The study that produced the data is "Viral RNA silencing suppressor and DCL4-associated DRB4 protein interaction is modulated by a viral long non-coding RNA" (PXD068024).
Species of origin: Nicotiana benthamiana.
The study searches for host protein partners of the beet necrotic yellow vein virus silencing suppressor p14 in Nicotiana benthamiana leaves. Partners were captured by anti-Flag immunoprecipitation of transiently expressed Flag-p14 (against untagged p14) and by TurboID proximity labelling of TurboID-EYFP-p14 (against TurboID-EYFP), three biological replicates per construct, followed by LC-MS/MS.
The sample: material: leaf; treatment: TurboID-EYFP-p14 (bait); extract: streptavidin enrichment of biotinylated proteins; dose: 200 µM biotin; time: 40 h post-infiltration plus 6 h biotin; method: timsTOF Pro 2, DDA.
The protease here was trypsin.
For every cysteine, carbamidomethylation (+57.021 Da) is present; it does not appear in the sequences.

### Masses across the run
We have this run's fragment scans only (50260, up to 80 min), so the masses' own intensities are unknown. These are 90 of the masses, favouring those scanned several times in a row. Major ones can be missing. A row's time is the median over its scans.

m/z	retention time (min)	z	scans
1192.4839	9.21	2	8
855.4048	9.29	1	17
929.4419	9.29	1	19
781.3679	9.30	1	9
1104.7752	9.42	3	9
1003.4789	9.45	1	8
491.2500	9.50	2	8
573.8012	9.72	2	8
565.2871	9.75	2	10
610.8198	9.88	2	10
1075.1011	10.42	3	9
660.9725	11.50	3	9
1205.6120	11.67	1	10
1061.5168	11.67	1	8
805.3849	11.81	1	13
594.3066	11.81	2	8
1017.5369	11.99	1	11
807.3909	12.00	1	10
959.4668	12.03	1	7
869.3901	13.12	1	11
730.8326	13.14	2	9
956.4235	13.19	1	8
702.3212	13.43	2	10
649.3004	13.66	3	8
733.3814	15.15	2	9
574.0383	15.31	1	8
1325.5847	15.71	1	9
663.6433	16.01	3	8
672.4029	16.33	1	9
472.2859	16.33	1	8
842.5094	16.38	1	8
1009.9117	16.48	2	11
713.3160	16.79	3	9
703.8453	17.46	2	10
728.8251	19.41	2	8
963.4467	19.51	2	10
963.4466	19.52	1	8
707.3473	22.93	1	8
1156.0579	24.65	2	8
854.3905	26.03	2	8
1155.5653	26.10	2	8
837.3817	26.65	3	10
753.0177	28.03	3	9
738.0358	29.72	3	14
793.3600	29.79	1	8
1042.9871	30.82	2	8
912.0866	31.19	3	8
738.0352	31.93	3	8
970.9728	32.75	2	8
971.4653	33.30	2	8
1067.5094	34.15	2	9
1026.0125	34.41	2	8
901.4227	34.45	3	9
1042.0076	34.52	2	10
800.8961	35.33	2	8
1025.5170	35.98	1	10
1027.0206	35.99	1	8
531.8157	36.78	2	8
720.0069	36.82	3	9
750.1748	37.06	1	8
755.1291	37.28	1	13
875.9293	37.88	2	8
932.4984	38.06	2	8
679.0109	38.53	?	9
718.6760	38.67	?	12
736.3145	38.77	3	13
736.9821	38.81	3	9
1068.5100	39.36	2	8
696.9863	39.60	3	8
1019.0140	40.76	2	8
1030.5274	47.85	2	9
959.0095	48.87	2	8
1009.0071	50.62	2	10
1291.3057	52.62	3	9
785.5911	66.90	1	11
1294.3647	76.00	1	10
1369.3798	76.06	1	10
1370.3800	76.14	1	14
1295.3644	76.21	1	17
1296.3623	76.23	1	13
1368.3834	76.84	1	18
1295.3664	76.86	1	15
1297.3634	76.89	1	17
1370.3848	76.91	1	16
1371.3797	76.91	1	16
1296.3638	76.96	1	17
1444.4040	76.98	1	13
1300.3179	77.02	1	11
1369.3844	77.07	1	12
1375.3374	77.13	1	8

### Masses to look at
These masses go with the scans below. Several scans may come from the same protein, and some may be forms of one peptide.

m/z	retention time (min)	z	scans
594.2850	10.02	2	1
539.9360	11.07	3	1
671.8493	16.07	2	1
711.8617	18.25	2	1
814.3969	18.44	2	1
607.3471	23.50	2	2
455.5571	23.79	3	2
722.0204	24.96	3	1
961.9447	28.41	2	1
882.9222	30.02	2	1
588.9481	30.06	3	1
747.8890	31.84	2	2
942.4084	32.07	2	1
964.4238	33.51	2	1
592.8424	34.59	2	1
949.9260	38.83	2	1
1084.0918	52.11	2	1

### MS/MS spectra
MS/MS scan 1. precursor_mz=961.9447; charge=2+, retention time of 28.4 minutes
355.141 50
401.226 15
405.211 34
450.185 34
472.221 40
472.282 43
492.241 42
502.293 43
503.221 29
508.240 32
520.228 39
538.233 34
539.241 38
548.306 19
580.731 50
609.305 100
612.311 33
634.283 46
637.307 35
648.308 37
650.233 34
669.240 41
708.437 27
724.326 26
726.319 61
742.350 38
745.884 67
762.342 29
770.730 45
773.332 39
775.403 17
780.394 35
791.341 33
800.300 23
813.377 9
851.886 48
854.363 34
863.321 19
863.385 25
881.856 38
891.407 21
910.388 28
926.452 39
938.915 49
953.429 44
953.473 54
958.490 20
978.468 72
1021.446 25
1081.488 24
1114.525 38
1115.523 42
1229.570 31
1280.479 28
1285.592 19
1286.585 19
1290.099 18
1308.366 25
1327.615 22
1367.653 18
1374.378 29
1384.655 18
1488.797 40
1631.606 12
Peptide matches: no reliable match

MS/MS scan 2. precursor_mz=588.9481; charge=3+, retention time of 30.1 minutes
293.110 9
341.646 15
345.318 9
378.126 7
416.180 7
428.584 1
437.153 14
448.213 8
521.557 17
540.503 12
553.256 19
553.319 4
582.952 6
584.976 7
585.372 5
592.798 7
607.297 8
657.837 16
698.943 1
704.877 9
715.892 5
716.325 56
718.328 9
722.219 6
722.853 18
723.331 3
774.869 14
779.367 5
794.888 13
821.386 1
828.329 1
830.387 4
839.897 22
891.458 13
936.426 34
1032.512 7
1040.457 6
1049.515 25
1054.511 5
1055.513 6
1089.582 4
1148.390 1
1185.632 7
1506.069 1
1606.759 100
Peptide matches:
1) SAYEKLDEIYGSFDK, 0.90
Source protein: 60S ribosomal protein L4-1-like (LOC104247289, A0A1U7YQQ1, Nicotiana sylvestris)
Fragment matches:
293.110 9 ?
341.646 15 ?
345.318 9 ?
378.126 7 ?
416.180 7 ?
428.584 1 ?
437.153 14 ?
448.213 8 ?
521.557 17 ?
540.503 12 ?
553.256 19 y5
553.319 4 ?
582.952 6 precursor-H2O^3+
584.976 7 ?
585.372 5 ?
592.798 7 ?
607.297 8 ?
657.837 16 y11^2+
698.943 1 ?
704.877 9 ?
715.892 5 ?
716.325 56 y6
718.328 9 ?
722.219 6 ?
722.853 18 ?
723.331 3 ?
774.869 14 ?
779.367 5 ?
794.888 13 y13-H2O^2+
821.386 1 ?
828.329 1 ?
830.387 4 y14-H2O^2+
839.897 22 ?
891.458 13 ?
936.426 34 b8
1032.512 7 ?
1040.457 6 ?
1049.515 25 b9
1054.511 5 ?
1055.513 6 ?
1089.582 4 ?
1148.390 1 ?
1185.632 7 ?
1506.069 1 ?
1606.759 100 y13

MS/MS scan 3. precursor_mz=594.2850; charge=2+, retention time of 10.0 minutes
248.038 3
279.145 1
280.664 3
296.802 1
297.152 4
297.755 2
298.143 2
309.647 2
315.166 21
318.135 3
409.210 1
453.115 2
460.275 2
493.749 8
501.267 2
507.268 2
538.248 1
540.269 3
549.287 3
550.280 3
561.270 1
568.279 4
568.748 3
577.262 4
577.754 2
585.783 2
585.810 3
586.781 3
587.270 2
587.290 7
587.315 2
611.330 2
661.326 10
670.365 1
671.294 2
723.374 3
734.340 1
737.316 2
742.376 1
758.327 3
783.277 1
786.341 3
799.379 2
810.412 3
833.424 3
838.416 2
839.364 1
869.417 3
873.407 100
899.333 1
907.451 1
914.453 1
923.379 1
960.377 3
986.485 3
Peptide matches:
1) NSLPDGSNVER, 0.90
Source protein: Probable ADP-ribosylation factor GTPase-activating protein AGD14 isoform X1 (LOC104226009, A0A1U7WNF1, Nicotiana sylvestris)
Fragment matches:
248.038 3 ?
279.145 1 ?
280.664 3 ?
296.802 1 ?
297.152 4 b3-H2O
297.755 2 ?
298.143 2 b3-NH3
309.647 2 ?
315.166 21 b3
318.135 3 ?
409.210 1 ?
453.115 2 ?
460.275 2 ?
493.749 8 y9^2+
501.267 2 ?
507.268 2 ?
538.248 1 ?
540.269 3 ?
549.287 3 ?
550.280 3 ?
561.270 1 ?
568.279 4 ?
568.748 3 ?
577.262 4 ?
577.754 2 ?
585.783 2 ?
585.810 3 ?
586.781 3 ?
587.270 2 ?
587.290 7 ?
587.315 2 ?
611.330 2 ?
661.326 10 y6
670.365 1 ?
671.294 2 b7
723.374 3 ?
734.340 1 ?
737.316 2 ?
742.376 1 ?
758.327 3 ?
783.277 1 ?
786.341 3 ?
799.379 2 ?
810.412 3 ?
833.424 3 ?
838.416 2 ?
839.364 1 ?
869.417 3 ?
873.407 100 y8
899.333 1 ?
907.451 1 ?
914.453 1 ?
923.379 1 ?
960.377 3 ?
986.485 3 y9

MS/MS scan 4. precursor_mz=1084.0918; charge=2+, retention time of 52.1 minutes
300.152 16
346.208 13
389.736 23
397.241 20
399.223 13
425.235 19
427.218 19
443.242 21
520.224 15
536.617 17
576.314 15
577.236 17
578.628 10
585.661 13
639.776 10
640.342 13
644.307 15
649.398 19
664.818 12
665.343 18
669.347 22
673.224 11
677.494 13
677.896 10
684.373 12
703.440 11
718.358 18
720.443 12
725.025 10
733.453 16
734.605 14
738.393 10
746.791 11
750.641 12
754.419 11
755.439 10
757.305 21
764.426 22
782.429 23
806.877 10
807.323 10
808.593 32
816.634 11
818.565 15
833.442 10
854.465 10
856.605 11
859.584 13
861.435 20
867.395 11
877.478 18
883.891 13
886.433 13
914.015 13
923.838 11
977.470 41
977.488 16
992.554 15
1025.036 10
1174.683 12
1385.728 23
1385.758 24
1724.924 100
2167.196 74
Peptide matches:
1) IETVPELPLVVSDSIEGIEK, 0.90
Source protein: a variant or close relative of 60S ribosomal protein L4-1-like (LOC104247289, A0A1U7YQQ1, Nicotiana sylvestris)
Fragment matches:
300.152 16 int IEG
346.208 13 ?
389.736 23 ?
397.241 20 ?
399.223 13 ?
425.235 19 b4-H2O
427.218 19 int ETVP
443.242 21 b4
520.224 15 ?
536.617 17 ?
576.314 15 ?
577.236 17 ?
578.628 10 ?
585.661 13 ?
639.776 10 ?
640.342 13 ?
644.307 15 ?
649.398 19 ?
664.818 12 ?
665.343 18 ?
669.347 22 b6
673.224 11 ?
677.494 13 ?
677.896 10 ?
684.373 12 y13-H2O^2+
703.440 11 ?
718.358 18 ?
720.443 12 ?
725.025 10 ?
733.453 16 ?
734.605 14 ?
738.393 10 ?
746.791 11 ?
750.641 12 ?
754.419 11 ?
755.439 10 ?
757.305 21 ?
764.426 22 b7-H2O
782.429 23 b7
806.877 10 ?
807.323 10 ?
808.593 32 ?
816.634 11 ?
818.565 15 ?
833.442 10 ?
854.465 10 y16-NH3^2+
856.605 11 ?
859.584 13 ?
861.435 20 ?
867.395 11 ?
877.478 18 ?
883.891 13 ?
886.433 13 ?
914.015 13 ?
923.838 11 ?
977.470 41 y9
977.488 16 ?
992.554 15 b9
1025.036 10 ?
1174.683 12 ?
1385.728 23 ?
1385.758 24 y13
1724.924 100 y16
2167.196 74 ?

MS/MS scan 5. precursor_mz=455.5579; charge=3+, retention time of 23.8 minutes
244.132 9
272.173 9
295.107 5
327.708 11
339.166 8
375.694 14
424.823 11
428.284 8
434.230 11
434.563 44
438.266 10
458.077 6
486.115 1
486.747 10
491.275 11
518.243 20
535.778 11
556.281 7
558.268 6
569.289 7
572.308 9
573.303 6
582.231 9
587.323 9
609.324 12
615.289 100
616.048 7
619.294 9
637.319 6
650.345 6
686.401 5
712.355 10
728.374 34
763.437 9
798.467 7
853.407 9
Peptide matches:
1) M[+15.9949]FVDKLPDMPR, 0.99
Source protein: Multicopper oxidase LPR1-like (LOC104243943, A0A1U7YE60, Nicotiana sylvestris)
Fragment matches:
244.132 9 ?
272.173 9 y2
295.107 5 b2
327.708 11 ?
339.166 8 ?
375.694 14 b6^2+
424.823 11 ?
428.284 8 ?
434.230 11 precursor-CH4SO^3+
434.563 44 ?
438.266 10 ?
458.077 6 ?
486.115 1 ?
486.747 10 ?
491.275 11 ?
518.243 20 y4
535.778 11 y9^2+
556.281 7 ?
558.268 6 ?
569.289 7 ?
572.308 9 ?
573.303 6 b5-CH4SO
582.231 9 ?
587.323 9 ?
609.324 12 y10^2+
615.289 100 y5
616.048 7 ?
619.294 9 b5-H2O
637.319 6 ?
650.345 6 ?
686.401 5 ?
712.355 10 ?
728.374 34 y6
763.437 9 ?
798.467 7 ?
853.407 9 ?

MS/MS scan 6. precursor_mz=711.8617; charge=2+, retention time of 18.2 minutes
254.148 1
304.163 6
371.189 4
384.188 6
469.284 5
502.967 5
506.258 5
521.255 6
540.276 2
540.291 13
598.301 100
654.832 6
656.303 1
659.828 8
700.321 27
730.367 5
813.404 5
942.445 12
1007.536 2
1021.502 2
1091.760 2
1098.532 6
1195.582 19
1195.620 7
Peptide matches:
1) NIPGVEICHVER, 0.99
Source protein: 60S ribosomal protein L4-1-like (LOC104247289, A0A1U7YQQ1, Nicotiana sylvestris)
Fragment matches:
254.148 1 int PGV
304.163 6 y2
371.189 4 ?
384.188 6 ?
469.284 5 ?
502.967 5 ?
506.258 5 ?
521.255 6 y8^2+
540.276 2 ?
540.291 13 y4
598.301 100 y10^2+
654.832 6 y11^2+
656.303 1 int PGVEIC
659.828 8 ?
700.321 27 y5
730.367 5 ?
813.404 5 y6
942.445 12 y7
1007.536 2 ?
1021.502 2 ?
1091.760 2 ?
1098.532 6 y9
1195.582 19 y10
1195.620 7 ?

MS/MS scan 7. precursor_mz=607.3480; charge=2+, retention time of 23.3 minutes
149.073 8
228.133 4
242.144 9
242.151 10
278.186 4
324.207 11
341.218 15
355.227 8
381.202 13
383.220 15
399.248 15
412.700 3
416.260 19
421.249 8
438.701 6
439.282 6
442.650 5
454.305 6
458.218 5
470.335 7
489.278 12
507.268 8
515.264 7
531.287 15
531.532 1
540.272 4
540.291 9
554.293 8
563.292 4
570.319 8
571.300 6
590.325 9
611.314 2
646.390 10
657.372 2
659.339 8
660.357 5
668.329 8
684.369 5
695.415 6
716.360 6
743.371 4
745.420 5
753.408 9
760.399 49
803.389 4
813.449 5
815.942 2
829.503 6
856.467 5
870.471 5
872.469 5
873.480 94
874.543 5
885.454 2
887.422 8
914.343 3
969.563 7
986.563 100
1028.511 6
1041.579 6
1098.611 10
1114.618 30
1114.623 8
Peptide matches:
1) VQLLTQDLQR, 0.99
Source protein: Protein FLX-like 2 (LOC104228826, A0A1U7WZN3, Nicotiana sylvestris)
Fragment matches:
149.073 8 ?
228.133 4 b2
242.144 9 ?
242.151 10 int QL
278.186 4 ?
324.207 11 ?
341.218 15 b3
355.227 8 ?
381.202 13 ?
383.220 15 ?
399.248 15 ?
412.700 3 ?
416.260 19 y3
421.249 8 ?
438.701 6 ?
439.282 6 ?
442.650 5 ?
454.305 6 b4
458.218 5 ?
470.335 7 ?
489.278 12 ?
507.268 8 ?
515.264 7 ?
531.287 15 y4
531.532 1 ?
540.272 4 ?
540.291 9 ?
554.293 8 ?
563.292 4 ?
570.319 8 ?
571.300 6 ?
590.325 9 ?
611.314 2 ?
646.390 10 ?
657.372 2 ?
659.339 8 y5
660.357 5 ?
668.329 8 ?
684.369 5 ?
695.415 6 ?
716.360 6 ?
743.371 4 y6-NH3
745.420 5 ?
753.408 9 ?
760.399 49 y6
803.389 4 ?
813.449 5 ?
815.942 2 ?
829.503 6 ?
856.467 5 y7-NH3
870.471 5 ?
872.469 5 ?
873.480 94 y7
874.543 5 ?
885.454 2 ?
887.422 8 ?
914.343 3 ?
969.563 7 ?
986.563 100 y8
1028.511 6 ?
1041.579 6 ?
1098.611 10 ?
1114.618 30 ?
1114.623 8 y9

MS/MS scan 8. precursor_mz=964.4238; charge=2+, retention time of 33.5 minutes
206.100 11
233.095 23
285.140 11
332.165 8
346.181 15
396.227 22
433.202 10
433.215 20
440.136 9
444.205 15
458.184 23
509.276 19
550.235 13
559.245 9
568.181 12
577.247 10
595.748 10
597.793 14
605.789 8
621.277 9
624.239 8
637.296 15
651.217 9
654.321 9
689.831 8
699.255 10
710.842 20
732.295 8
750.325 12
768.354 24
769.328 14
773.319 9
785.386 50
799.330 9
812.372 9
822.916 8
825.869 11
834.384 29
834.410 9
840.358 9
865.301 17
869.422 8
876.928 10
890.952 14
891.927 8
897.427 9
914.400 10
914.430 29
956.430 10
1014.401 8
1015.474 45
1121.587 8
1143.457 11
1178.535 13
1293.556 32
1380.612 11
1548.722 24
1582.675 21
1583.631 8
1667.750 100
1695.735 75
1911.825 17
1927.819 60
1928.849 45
Peptide matches:
1) TMISDSDYTEFENFTK, 0.99
Source protein: a variant or close relative of 60S ribosomal protein L4-1-like (LOC104247289, A0A1U7YQQ1, Nicotiana sylvestris)
Fragment matches:
206.100 11 ?
233.095 23 b2
285.140 11 ?
332.165 8 int MIS
346.181 15 b3
396.227 22 ?
433.202 10 ?
433.215 20 b4
440.136 9 ?
444.205 15 ?
458.184 23 ?
509.276 19 y4
550.235 13 ?
559.245 9 ?
568.181 12 ?
577.247 10 ?
595.748 10 ?
597.793 14 ?
605.789 8 ?
621.277 9 y5-NH3
624.239 8 ?
637.296 15 ?
651.217 9 ?
654.321 9 ?
689.831 8 ?
699.255 10 ?
710.842 20 ?
732.295 8 b7-H2O
750.325 12 ?
768.354 24 y6-NH3
769.328 14 ?
773.319 9 ?
785.386 50 y6
799.330 9 ?
812.372 9 ?
822.916 8 ?
825.869 11 ?
834.384 29 ?
834.410 9 ?
840.358 9 ?
865.301 17 ?
869.422 8 ?
876.928 10 ?
890.952 14 ?
891.927 8 ?
897.427 9 ?
914.400 10 ?
914.430 29 y7
956.430 10 ?
1014.401 8 b9
1015.474 45 y8
1121.587 8 ?
1143.457 11 b10
1178.535 13 y9
1293.556 32 y10
1380.612 11 y11
1548.722 24 ?
1582.675 21 y13
1583.631 8 ?
1667.750 100 ?
1695.735 75 y14
1911.825 17 ?
1927.819 60 ?
1928.849 45 ?

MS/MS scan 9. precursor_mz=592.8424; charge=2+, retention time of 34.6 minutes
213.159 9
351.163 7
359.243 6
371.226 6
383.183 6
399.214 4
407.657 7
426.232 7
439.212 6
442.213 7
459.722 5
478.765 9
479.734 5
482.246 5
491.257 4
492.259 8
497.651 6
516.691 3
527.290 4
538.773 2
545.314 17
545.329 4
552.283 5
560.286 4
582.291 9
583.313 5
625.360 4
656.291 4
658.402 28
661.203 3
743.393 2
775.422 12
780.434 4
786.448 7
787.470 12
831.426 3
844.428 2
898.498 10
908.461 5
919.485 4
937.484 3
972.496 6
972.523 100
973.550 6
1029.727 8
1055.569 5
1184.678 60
Peptide matches:
1) IVGEQLWAIR, 0.99
Source protein: non-specific serine/threonine protein kinase (LOC104248520, A0A1U7YV70, Nicotiana sylvestris)
Fragment matches:
213.159 9 b2
351.163 7 ?
359.243 6 y3
371.226 6 ?
383.183 6 ?
399.214 4 ?
407.657 7 ?
426.232 7 ?
439.212 6 ?
442.213 7 ?
459.722 5 ?
478.765 9 ?
479.734 5 ?
482.246 5 ?
491.257 4 ?
492.259 8 ?
497.651 6 ?
516.691 3 ?
527.290 4 b5
538.773 2 ?
545.314 17 y4
545.329 4 ?
552.283 5 ?
560.286 4 ?
582.291 9 ?
583.313 5 ?
625.360 4 ?
656.291 4 ?
658.402 28 y5
661.203 3 ?
743.393 2 ?
775.422 12 ?
780.434 4 ?
786.448 7 y6
787.470 12 ?
831.426 3 ?
844.428 2 ?
898.498 10 ?
908.461 5 ?
919.485 4 ?
937.484 3 ?
972.496 6 ?
972.523 100 y8
973.550 6 ?
1029.727 8 ?
1055.569 5 ?
1184.678 60 precursor

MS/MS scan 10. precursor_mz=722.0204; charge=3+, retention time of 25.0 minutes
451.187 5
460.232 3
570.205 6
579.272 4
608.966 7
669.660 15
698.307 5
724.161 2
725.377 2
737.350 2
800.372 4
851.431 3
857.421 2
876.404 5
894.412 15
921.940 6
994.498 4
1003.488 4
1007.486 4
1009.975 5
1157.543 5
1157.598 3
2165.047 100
Peptide matches:
1) SAYEKLDSIYGSFDKPSEK, 0.90
Source protein: a variant or close relative of 60S ribosomal protein L4-1-like (LOC104247289, A0A1U7YQQ1, Nicotiana sylvestris)
Fragment matches:
451.187 5 b4
460.232 3 y4
570.205 6 ?
579.272 4 b5
608.966 7 ?
669.660 15 ?
698.307 5 ?
724.161 2 ?
725.377 2 ?
737.350 2 ?
800.372 4 ?
851.431 3 ?
857.421 2 y15^2+
876.404 5 b8-H2O
894.412 15 b8
921.940 6 y16^2+
994.498 4 y9
1003.488 4 y17^2+
1007.486 4 b9
1009.975 5 ?
1157.543 5 y10
1157.598 3 ?
2165.047 100 ?

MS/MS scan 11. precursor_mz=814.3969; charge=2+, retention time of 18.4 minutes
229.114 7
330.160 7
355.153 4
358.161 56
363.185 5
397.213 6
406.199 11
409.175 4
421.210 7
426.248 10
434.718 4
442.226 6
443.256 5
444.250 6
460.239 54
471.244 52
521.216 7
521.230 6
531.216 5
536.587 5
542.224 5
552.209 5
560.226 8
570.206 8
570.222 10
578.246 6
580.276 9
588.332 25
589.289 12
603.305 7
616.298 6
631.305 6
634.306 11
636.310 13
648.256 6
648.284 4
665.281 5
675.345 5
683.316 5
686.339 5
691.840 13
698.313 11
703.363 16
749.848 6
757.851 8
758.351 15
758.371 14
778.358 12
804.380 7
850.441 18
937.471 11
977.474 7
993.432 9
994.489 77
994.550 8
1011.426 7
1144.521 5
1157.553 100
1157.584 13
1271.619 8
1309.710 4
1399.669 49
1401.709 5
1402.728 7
Peptide matches:
1) LDEIYGSFDKPSEK, 0.99
Source protein: 60S ribosomal protein L4-1-like (LOC104247289, A0A1U7YQQ1, Nicotiana sylvestris)
Fragment matches:
229.114 7 b2
330.160 7 a3
355.153 4 ?
358.161 56 b3
363.185 5 y3
397.213 6 ?
406.199 11 int EIY
409.175 4 ?
421.210 7 int IYGS
426.248 10 ?
434.718 4 ?
442.226 6 y4-H2O
443.256 5 ?
444.250 6 ?
460.239 54 y4
471.244 52 b4
521.216 7 ?
521.230 6 ?
531.216 5 ?
536.587 5 ?
542.224 5 ?
552.209 5 ?
560.226 8 ?
570.206 8 ?
570.222 10 ?
578.246 6 ?
580.276 9 ?
588.332 25 y5
589.289 12 ?
603.305 7 ?
616.298 6 b5-H2O
631.305 6 ?
634.306 11 b5
636.310 13 ?
648.256 6 ?
648.284 4 ?
665.281 5 ?
675.345 5 ?
683.316 5 ?
686.339 5 y6-NH3
691.840 13 ?
698.313 11 ?
703.363 16 y6
749.848 6 ?
757.851 8 y13^2+
758.351 15 y13^2+ isotope
758.371 14 ?
778.358 12 b7
804.380 7 ?
850.441 18 y7
937.471 11 y8
977.474 7 ?
993.432 9 ?
994.489 77 y9
994.550 8 ?
1011.426 7 ?
1144.521 5 ?
1157.553 100 y10
1157.584 13 ?
1271.619 8 ?
1309.710 4 ?
1399.669 49 y12
1401.709 5 ?
1402.728 7 ?

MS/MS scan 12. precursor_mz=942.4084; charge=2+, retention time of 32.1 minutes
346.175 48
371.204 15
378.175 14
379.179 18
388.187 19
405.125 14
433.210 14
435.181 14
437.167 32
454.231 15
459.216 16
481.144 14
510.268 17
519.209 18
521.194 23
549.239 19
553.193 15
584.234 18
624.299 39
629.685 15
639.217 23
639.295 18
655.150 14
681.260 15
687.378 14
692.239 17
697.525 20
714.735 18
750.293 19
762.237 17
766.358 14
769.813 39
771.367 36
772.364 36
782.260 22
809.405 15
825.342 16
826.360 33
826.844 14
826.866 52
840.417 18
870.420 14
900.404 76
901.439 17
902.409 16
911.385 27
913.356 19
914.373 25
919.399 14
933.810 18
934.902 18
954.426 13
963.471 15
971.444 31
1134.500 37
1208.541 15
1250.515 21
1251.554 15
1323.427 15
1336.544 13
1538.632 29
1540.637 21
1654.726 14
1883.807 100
Peptide matches:
1) TMISDSDYAEFDNFTK, 0.99
Source protein: a variant or close relative of 60S ribosomal protein L4-1-like (LOC104247289, A0A1U7YQQ1, Nicotiana sylvestris)
Fragment matches:
346.175 48 b3
371.204 15 ?
378.175 14 ?
379.179 18 ?
388.187 19 ?
405.125 14 int SDSD
433.210 14 b4
435.181 14 ?
437.167 32 int SDYA
454.231 15 ?
459.216 16 ?
481.144 14 ?
510.268 17 ?
519.209 18 ?
521.194 23 ?
549.239 19 ?
553.193 15 ?
584.234 18 ?
624.299 39 y5
629.685 15 ?
639.217 23 ?
639.295 18 ?
655.150 14 ?
681.260 15 ?
687.378 14 ?
692.239 17 ?
697.525 20 ?
714.735 18 ?
750.293 19 b7
762.237 17 ?
766.358 14 ?
769.813 39 y13^2+
771.367 36 y6
772.364 36 ?
782.260 22 ?
809.405 15 ?
825.342 16 ?
826.360 33 y14^2+
826.844 14 ?
826.866 52 y14^2+ isotope
840.417 18 ?
870.420 14 ?
900.404 76 y7
901.439 17 ?
902.409 16 ?
911.385 27 ?
913.356 19 b8
914.373 25 ?
919.399 14 ?
933.810 18 ?
934.902 18 ?
954.426 13 y8-NH3
963.471 15 ?
971.444 31 y8
1134.500 37 y9
1208.541 15 ?
1250.515 21 ?
1251.554 15 ?
1323.427 15 ?
1336.544 13 y11
1538.632 29 y13
1540.637 21 ?
1654.726 14 ?
1883.807 100 ?

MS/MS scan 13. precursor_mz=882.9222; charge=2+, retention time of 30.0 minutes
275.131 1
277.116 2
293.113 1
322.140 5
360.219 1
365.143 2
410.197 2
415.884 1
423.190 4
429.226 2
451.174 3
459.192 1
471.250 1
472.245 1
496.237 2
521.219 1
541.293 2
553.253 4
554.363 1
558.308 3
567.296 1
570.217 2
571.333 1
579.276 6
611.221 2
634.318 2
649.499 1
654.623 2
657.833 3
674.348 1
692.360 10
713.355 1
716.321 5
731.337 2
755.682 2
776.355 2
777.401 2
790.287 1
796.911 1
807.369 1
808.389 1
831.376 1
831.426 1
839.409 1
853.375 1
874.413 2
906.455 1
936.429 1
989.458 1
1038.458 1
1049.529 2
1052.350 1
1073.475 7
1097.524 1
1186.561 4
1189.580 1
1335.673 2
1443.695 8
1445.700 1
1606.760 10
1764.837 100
Same neutral mass as scan 2, in a different charge state and at about the same time. Shared peaks include scan 2's b8, b9, y5, y6, y11^2+ and y13.
Peptide matches:
1) SAYEKLDEIYGSFDK, 0.99
Source protein: 60S ribosomal protein L4-1-like (LOC104247289, A0A1U7YQQ1, Nicotiana sylvestris)
Fragment matches:
275.131 1 ?
277.116 2 ?
293.113 1 ?
322.140 5 b3
360.219 1 ?
365.143 2 ?
410.197 2 ?
415.884 1 ?
423.190 4 a4
429.226 2 ?
451.174 3 b4
459.192 1 ?
471.250 1 ?
472.245 1 ?
496.237 2 y4
521.219 1 int DEIY
541.293 2 ?
553.253 4 y5
554.363 1 ?
558.308 3 ?
567.296 1 ?
570.217 2 ?
571.333 1 ?
579.276 6 b5
611.221 2 ?
634.318 2 ?
649.499 1 ?
654.623 2 ?
657.833 3 y11^2+
674.348 1 b6-H2O
692.360 10 b6
713.355 1 y12-H2O^2+
716.321 5 y6
731.337 2 ?
755.682 2 ?
776.355 2 ?
777.401 2 ?
790.287 1 ?
796.911 1 ?
807.369 1 ?
808.389 1 ?
831.376 1 ?
831.426 1 ?
839.409 1 y14^2+
853.375 1 ?
874.413 2 precursor-NH3^2+
906.455 1 ?
936.429 1 b8
989.458 1 ?
1038.458 1 ?
1049.529 2 b9
1052.350 1 ?
1073.475 7 y9
1097.524 1 ?
1186.561 4 y10
1189.580 1 ?
1335.673 2 ?
1443.695 8 y12
1445.700 1 ?
1606.760 10 y13
1764.837 100 precursor

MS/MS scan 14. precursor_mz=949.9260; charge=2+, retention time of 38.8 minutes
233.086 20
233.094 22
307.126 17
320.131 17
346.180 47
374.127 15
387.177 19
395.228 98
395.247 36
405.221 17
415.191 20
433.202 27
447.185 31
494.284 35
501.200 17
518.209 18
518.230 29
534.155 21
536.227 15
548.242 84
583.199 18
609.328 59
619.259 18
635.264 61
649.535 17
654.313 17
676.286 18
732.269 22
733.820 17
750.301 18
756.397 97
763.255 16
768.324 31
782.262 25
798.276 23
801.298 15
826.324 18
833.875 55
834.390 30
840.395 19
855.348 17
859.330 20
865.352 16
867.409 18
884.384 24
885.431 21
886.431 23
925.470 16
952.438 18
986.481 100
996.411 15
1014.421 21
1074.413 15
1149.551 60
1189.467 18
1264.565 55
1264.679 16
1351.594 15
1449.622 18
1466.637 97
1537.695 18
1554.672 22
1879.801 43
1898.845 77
Peptide matches:
1) TMISDSDYTEFDVFTK, 0.99
Source protein: 60S ribosomal protein L4-1-like (LOC104247289, A0A1U7YQQ1, Nicotiana sylvestris)
Fragment matches:
233.086 20 ?
233.094 22 b2
307.126 17 ?
320.131 17 ?
346.180 47 b3
374.127 15 ?
387.177 19 ?
395.228 98 y3
395.247 36 ?
405.221 17 ?
415.191 20 ?
433.202 27 ?
447.185 31 ?
494.284 35 ?
501.200 17 ?
518.209 18 ?
518.230 29 ?
534.155 21 ?
536.227 15 ?
548.242 84 b5
583.199 18 ?
609.328 59 y5
619.259 18 ?
635.264 61 b6
649.535 17 ?
654.313 17 ?
676.286 18 ?
732.269 22 ?
733.820 17 y12^2+
750.301 18 b7
756.397 97 y6
763.255 16 ?
768.324 31 y13-H2O^2+
782.262 25 ?
798.276 23 ?
801.298 15 ?
826.324 18 ?
833.875 55 y14^2+
834.390 30 ?
840.395 19 ?
855.348 17 ?
859.330 20 ?
865.352 16 ?
867.409 18 y7-H2O
884.384 24 ?
885.431 21 y7
886.431 23 y7 isotope
925.470 16 ?
952.438 18 ?
986.481 100 y8
996.411 15 b9-H2O
1014.421 21 b9
1074.413 15 ?
1149.551 60 y9
1189.467 18 ?
1264.565 55 y10
1264.679 16 ?
1351.594 15 y11
1449.622 18 y12-NH3
1466.637 97 y12
1537.695 18 ?
1554.672 22 ?
1879.801 43 ?
1898.845 77 precursor

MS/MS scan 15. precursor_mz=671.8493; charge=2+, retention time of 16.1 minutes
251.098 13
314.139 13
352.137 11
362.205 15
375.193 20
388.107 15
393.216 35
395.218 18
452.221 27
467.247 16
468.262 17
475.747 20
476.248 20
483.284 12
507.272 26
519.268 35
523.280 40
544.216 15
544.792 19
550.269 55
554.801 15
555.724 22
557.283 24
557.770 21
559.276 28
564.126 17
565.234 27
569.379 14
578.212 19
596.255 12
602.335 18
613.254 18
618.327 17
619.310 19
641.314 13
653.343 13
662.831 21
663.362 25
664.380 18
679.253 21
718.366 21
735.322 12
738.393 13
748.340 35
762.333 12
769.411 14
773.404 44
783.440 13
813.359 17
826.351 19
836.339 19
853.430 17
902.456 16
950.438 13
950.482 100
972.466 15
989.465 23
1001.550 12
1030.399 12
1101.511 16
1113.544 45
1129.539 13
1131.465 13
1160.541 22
Peptide matches:
1) TKYPDSDIYLK, 0.90
Source protein: Sucrose synthase (LOC104239665, A0A1U7XSQ6, Nicotiana sylvestris)
Fragment matches:
251.098 13 ?
314.139 13 ?
352.137 11 ?
362.205 15 ?
375.193 20 ?
388.107 15 ?
393.216 35 b3
395.218 18 ?
452.221 27 ?
467.247 16 ?
468.262 17 ?
475.747 20 y8^2+
476.248 20 y8^2+ isotope
483.284 12 ?
507.272 26 ?
519.268 35 ?
523.280 40 ?
544.216 15 ?
544.792 19 ?
550.269 55 ?
554.801 15 ?
555.724 22 ?
557.283 24 y9^2+
557.770 21 ?
559.276 28 ?
564.126 17 ?
565.234 27 ?
569.379 14 ?
578.212 19 ?
596.255 12 ?
602.335 18 ?
613.254 18 ?
618.327 17 ?
619.310 19 ?
641.314 13 ?
653.343 13 ?
662.831 21 precursor-H2O^2+
663.362 25 ?
664.380 18 ?
679.253 21 ?
718.366 21 ?
735.322 12 ?
738.393 13 y6
748.340 35 ?
762.333 12 ?
769.411 14 ?
773.404 44 ?
783.440 13 ?
813.359 17 ?
826.351 19 ?
836.339 19 ?
853.430 17 y7
902.456 16 ?
950.438 13 ?
950.482 100 y8
972.466 15 ?
989.465 23 ?
1001.550 12 ?
1030.399 12 ?
1101.511 16 ?
1113.544 45 y9
1129.539 13 ?
1131.465 13 ?
1160.541 22 ?

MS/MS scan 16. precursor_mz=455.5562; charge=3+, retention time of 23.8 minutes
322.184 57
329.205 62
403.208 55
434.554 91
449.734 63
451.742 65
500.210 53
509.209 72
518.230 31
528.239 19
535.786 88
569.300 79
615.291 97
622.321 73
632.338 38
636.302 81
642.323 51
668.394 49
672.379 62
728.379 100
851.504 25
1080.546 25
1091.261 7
The same precursor as scan 5 and at about the same time. The peaks in common include scan 5's y4, y5, y6 and y9^2+.
Peptide matches:
1) M[+15.9949]FVDKLPDMPR, 0.90
Source protein: Multicopper oxidase LPR1-like (LOC104243943, A0A1U7YE60, Nicotiana sylvestris)
Fragment matches:
322.184 57 ?
329.205 62 ?
403.208 55 y3
434.554 91 ?
449.734 63 ?
451.742 65 ?
500.210 53 ?
509.209 72 b4
518.230 31 y4
528.239 19 ?
535.786 88 y9^2+
569.300 79 ?
615.291 97 y5
622.321 73 ?
632.338 38 ?
636.302 81 ?
642.323 51 ?
668.394 49 ?
672.379 62 ?
728.379 100 y6
851.504 25 ?
1080.546 25 ?
1091.261 7 ?

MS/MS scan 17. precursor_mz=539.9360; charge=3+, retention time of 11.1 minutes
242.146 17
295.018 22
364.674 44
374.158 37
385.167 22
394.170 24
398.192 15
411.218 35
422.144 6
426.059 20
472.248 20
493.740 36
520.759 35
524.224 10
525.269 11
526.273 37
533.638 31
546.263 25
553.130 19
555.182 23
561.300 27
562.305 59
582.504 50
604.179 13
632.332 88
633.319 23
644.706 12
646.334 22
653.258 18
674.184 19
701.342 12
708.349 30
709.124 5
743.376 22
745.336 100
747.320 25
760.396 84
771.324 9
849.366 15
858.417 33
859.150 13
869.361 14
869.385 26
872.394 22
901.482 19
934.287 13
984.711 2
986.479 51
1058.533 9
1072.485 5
Peptide matches:
1) MRQEAEIQAAEVSR, 0.85
2) another sequence or form, 0.15
Source protein: Endophilin-A3 (LOC104236208, A0A1U7XN65, Nicotiana sylvestris)
Fragment matches:
242.146 17 ?
295.018 22 ?
364.674 44 ?
374.158 37 ?
385.167 22 ?
394.170 24 ?
398.192 15 b3-H2O
411.218 35 ?
422.144 6 ?
426.059 20 ?
472.248 20 y4-H2O
493.740 36 b8^2+
520.759 35 ?
524.224 10 ?
525.269 11 ?
526.273 37 ?
533.638 31 ?
546.263 25 ?
553.130 19 ?
555.182 23 ?
561.300 27 y5
562.305 59 ?
582.504 50 ?
604.179 13 ?
632.332 88 y6
633.319 23 ?
644.706 12 ?
646.334 22 ?
653.258 18 ?
674.184 19 ?
701.342 12 ?
708.349 30 ?
709.124 5 ?
743.376 22 y7-NH3
745.336 100 b6
747.320 25 ?
760.396 84 y7
771.324 9 ?
849.366 15 ?
858.417 33 b7
859.150 13 ?
869.361 14 ?
869.385 26 ?
872.394 22 ?
901.482 19 ?
934.287 13 ?
984.711 2 ?
986.479 51 b8
1058.533 9 ?
1072.485 5 ?

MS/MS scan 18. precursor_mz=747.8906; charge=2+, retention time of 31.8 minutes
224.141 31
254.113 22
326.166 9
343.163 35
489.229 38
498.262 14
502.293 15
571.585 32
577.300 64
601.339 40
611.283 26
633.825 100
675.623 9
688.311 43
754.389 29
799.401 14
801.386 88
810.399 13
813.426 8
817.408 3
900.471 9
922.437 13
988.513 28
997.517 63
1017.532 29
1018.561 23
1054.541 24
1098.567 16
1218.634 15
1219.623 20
Peptide matches:
1) DLPATPVFAYGTSR, 0.90
Source protein: Multicopper oxidase LPR1-like (LOC104243943, A0A1U7YE60, Nicotiana sylvestris)
Fragment matches:
224.141 31 ?
254.113 22 ?
326.166 9 b3
343.163 35 ?
489.229 38 ?
498.262 14 b5
502.293 15 ?
571.585 32 ?
577.300 64 b6-H2O
601.339 40 ?
611.283 26 ?
633.825 100 y12^2+
675.623 9 ?
688.311 43 ?
754.389 29 ?
799.401 14 ?
801.386 88 y7
810.399 13 ?
813.426 8 ?
817.408 3 ?
900.471 9 y8
922.437 13 ?
988.513 28 ?
997.517 63 y9
1017.532 29 ?
1018.561 23 ?
1054.541 24 ?
1098.567 16 y10
1218.634 15 ?
1219.623 20 ?

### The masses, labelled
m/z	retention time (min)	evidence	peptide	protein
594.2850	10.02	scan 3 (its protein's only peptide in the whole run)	NSLPDGSNVER	Probable ADP-ribosylation factor GTPase-activating protein AGD14 isoform X1 (A0A1U7WNF1) (rests on one peptide)
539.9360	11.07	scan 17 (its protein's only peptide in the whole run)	MRQEAEIQAAEVSR	Endophilin-A3 (A0A1U7XN65) (rests on one peptide)
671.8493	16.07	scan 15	TKYPDSDIYLK	Sucrose synthase (A0A1U7XSQ6)
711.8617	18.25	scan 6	NIPGVEICHVER	60S ribosomal protein L4-1-like (A0A1U7YQQ1)
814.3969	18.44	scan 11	LDEIYGSFDKPSEK	60S ribosomal protein L4-1-like (A0A1U7YQQ1)
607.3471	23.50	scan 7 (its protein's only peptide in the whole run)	VQLLTQDLQR	Protein FLX-like 2 (A0A1U7WZN3) (rests on one peptide)
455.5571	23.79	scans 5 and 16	M[+15.9949]FVDKLPDMPR	Multicopper oxidase LPR1-like (A0A1U7YE60)
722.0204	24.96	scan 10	SAYEKLDSIYGSFDKPSEK	a variant or close relative of 60S ribosomal protein L4-1-like (A0A1U7YQQ1)
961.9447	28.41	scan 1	unknown	-
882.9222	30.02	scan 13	SAYEKLDEIYGSFDK	60S ribosomal protein L4-1-like (A0A1U7YQQ1)
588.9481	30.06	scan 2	SAYEKLDEIYGSFDK	60S ribosomal protein L4-1-like (A0A1U7YQQ1)
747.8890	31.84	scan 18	DLPATPVFAYGTSR	Multicopper oxidase LPR1-like (A0A1U7YE60)
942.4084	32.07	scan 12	TMISDSDYAEFDNFTK	a variant or close relative of 60S ribosomal protein L4-1-like (A0A1U7YQQ1)
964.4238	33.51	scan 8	TMISDSDYTEFENFTK	a variant or close relative of 60S ribosomal protein L4-1-like (A0A1U7YQQ1)
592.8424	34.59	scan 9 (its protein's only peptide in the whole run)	IVGEQLWAIR	non-specific serine/threonine protein kinase (A0A1U7YV70) (rests on one peptide)
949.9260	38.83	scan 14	TMISDSDYTEFDVFTK	60S ribosomal protein L4-1-like (A0A1U7YQQ1)
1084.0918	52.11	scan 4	IETVPELPLVVSDSIEGIEK	a variant or close relative of 60S ribosomal protein L4-1-like (A0A1U7YQQ1)

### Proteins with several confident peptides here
- Scans 2, 4, 6, 8, 10, 11, 12, 13 and 14: 8 peptides of 60S ribosomal protein L4-1-like (LOC104247289, A0A1U7YQQ1, Nicotiana sylvestris) or of its close relatives.
- Scans 5, 16 and 18: 2 peptides of Multicopper oxidase LPR1-like (LOC104243943, A0A1U7YE60, Nicotiana sylvestris). These scans cover residues 33-43 and 73-86 of its 571 residues.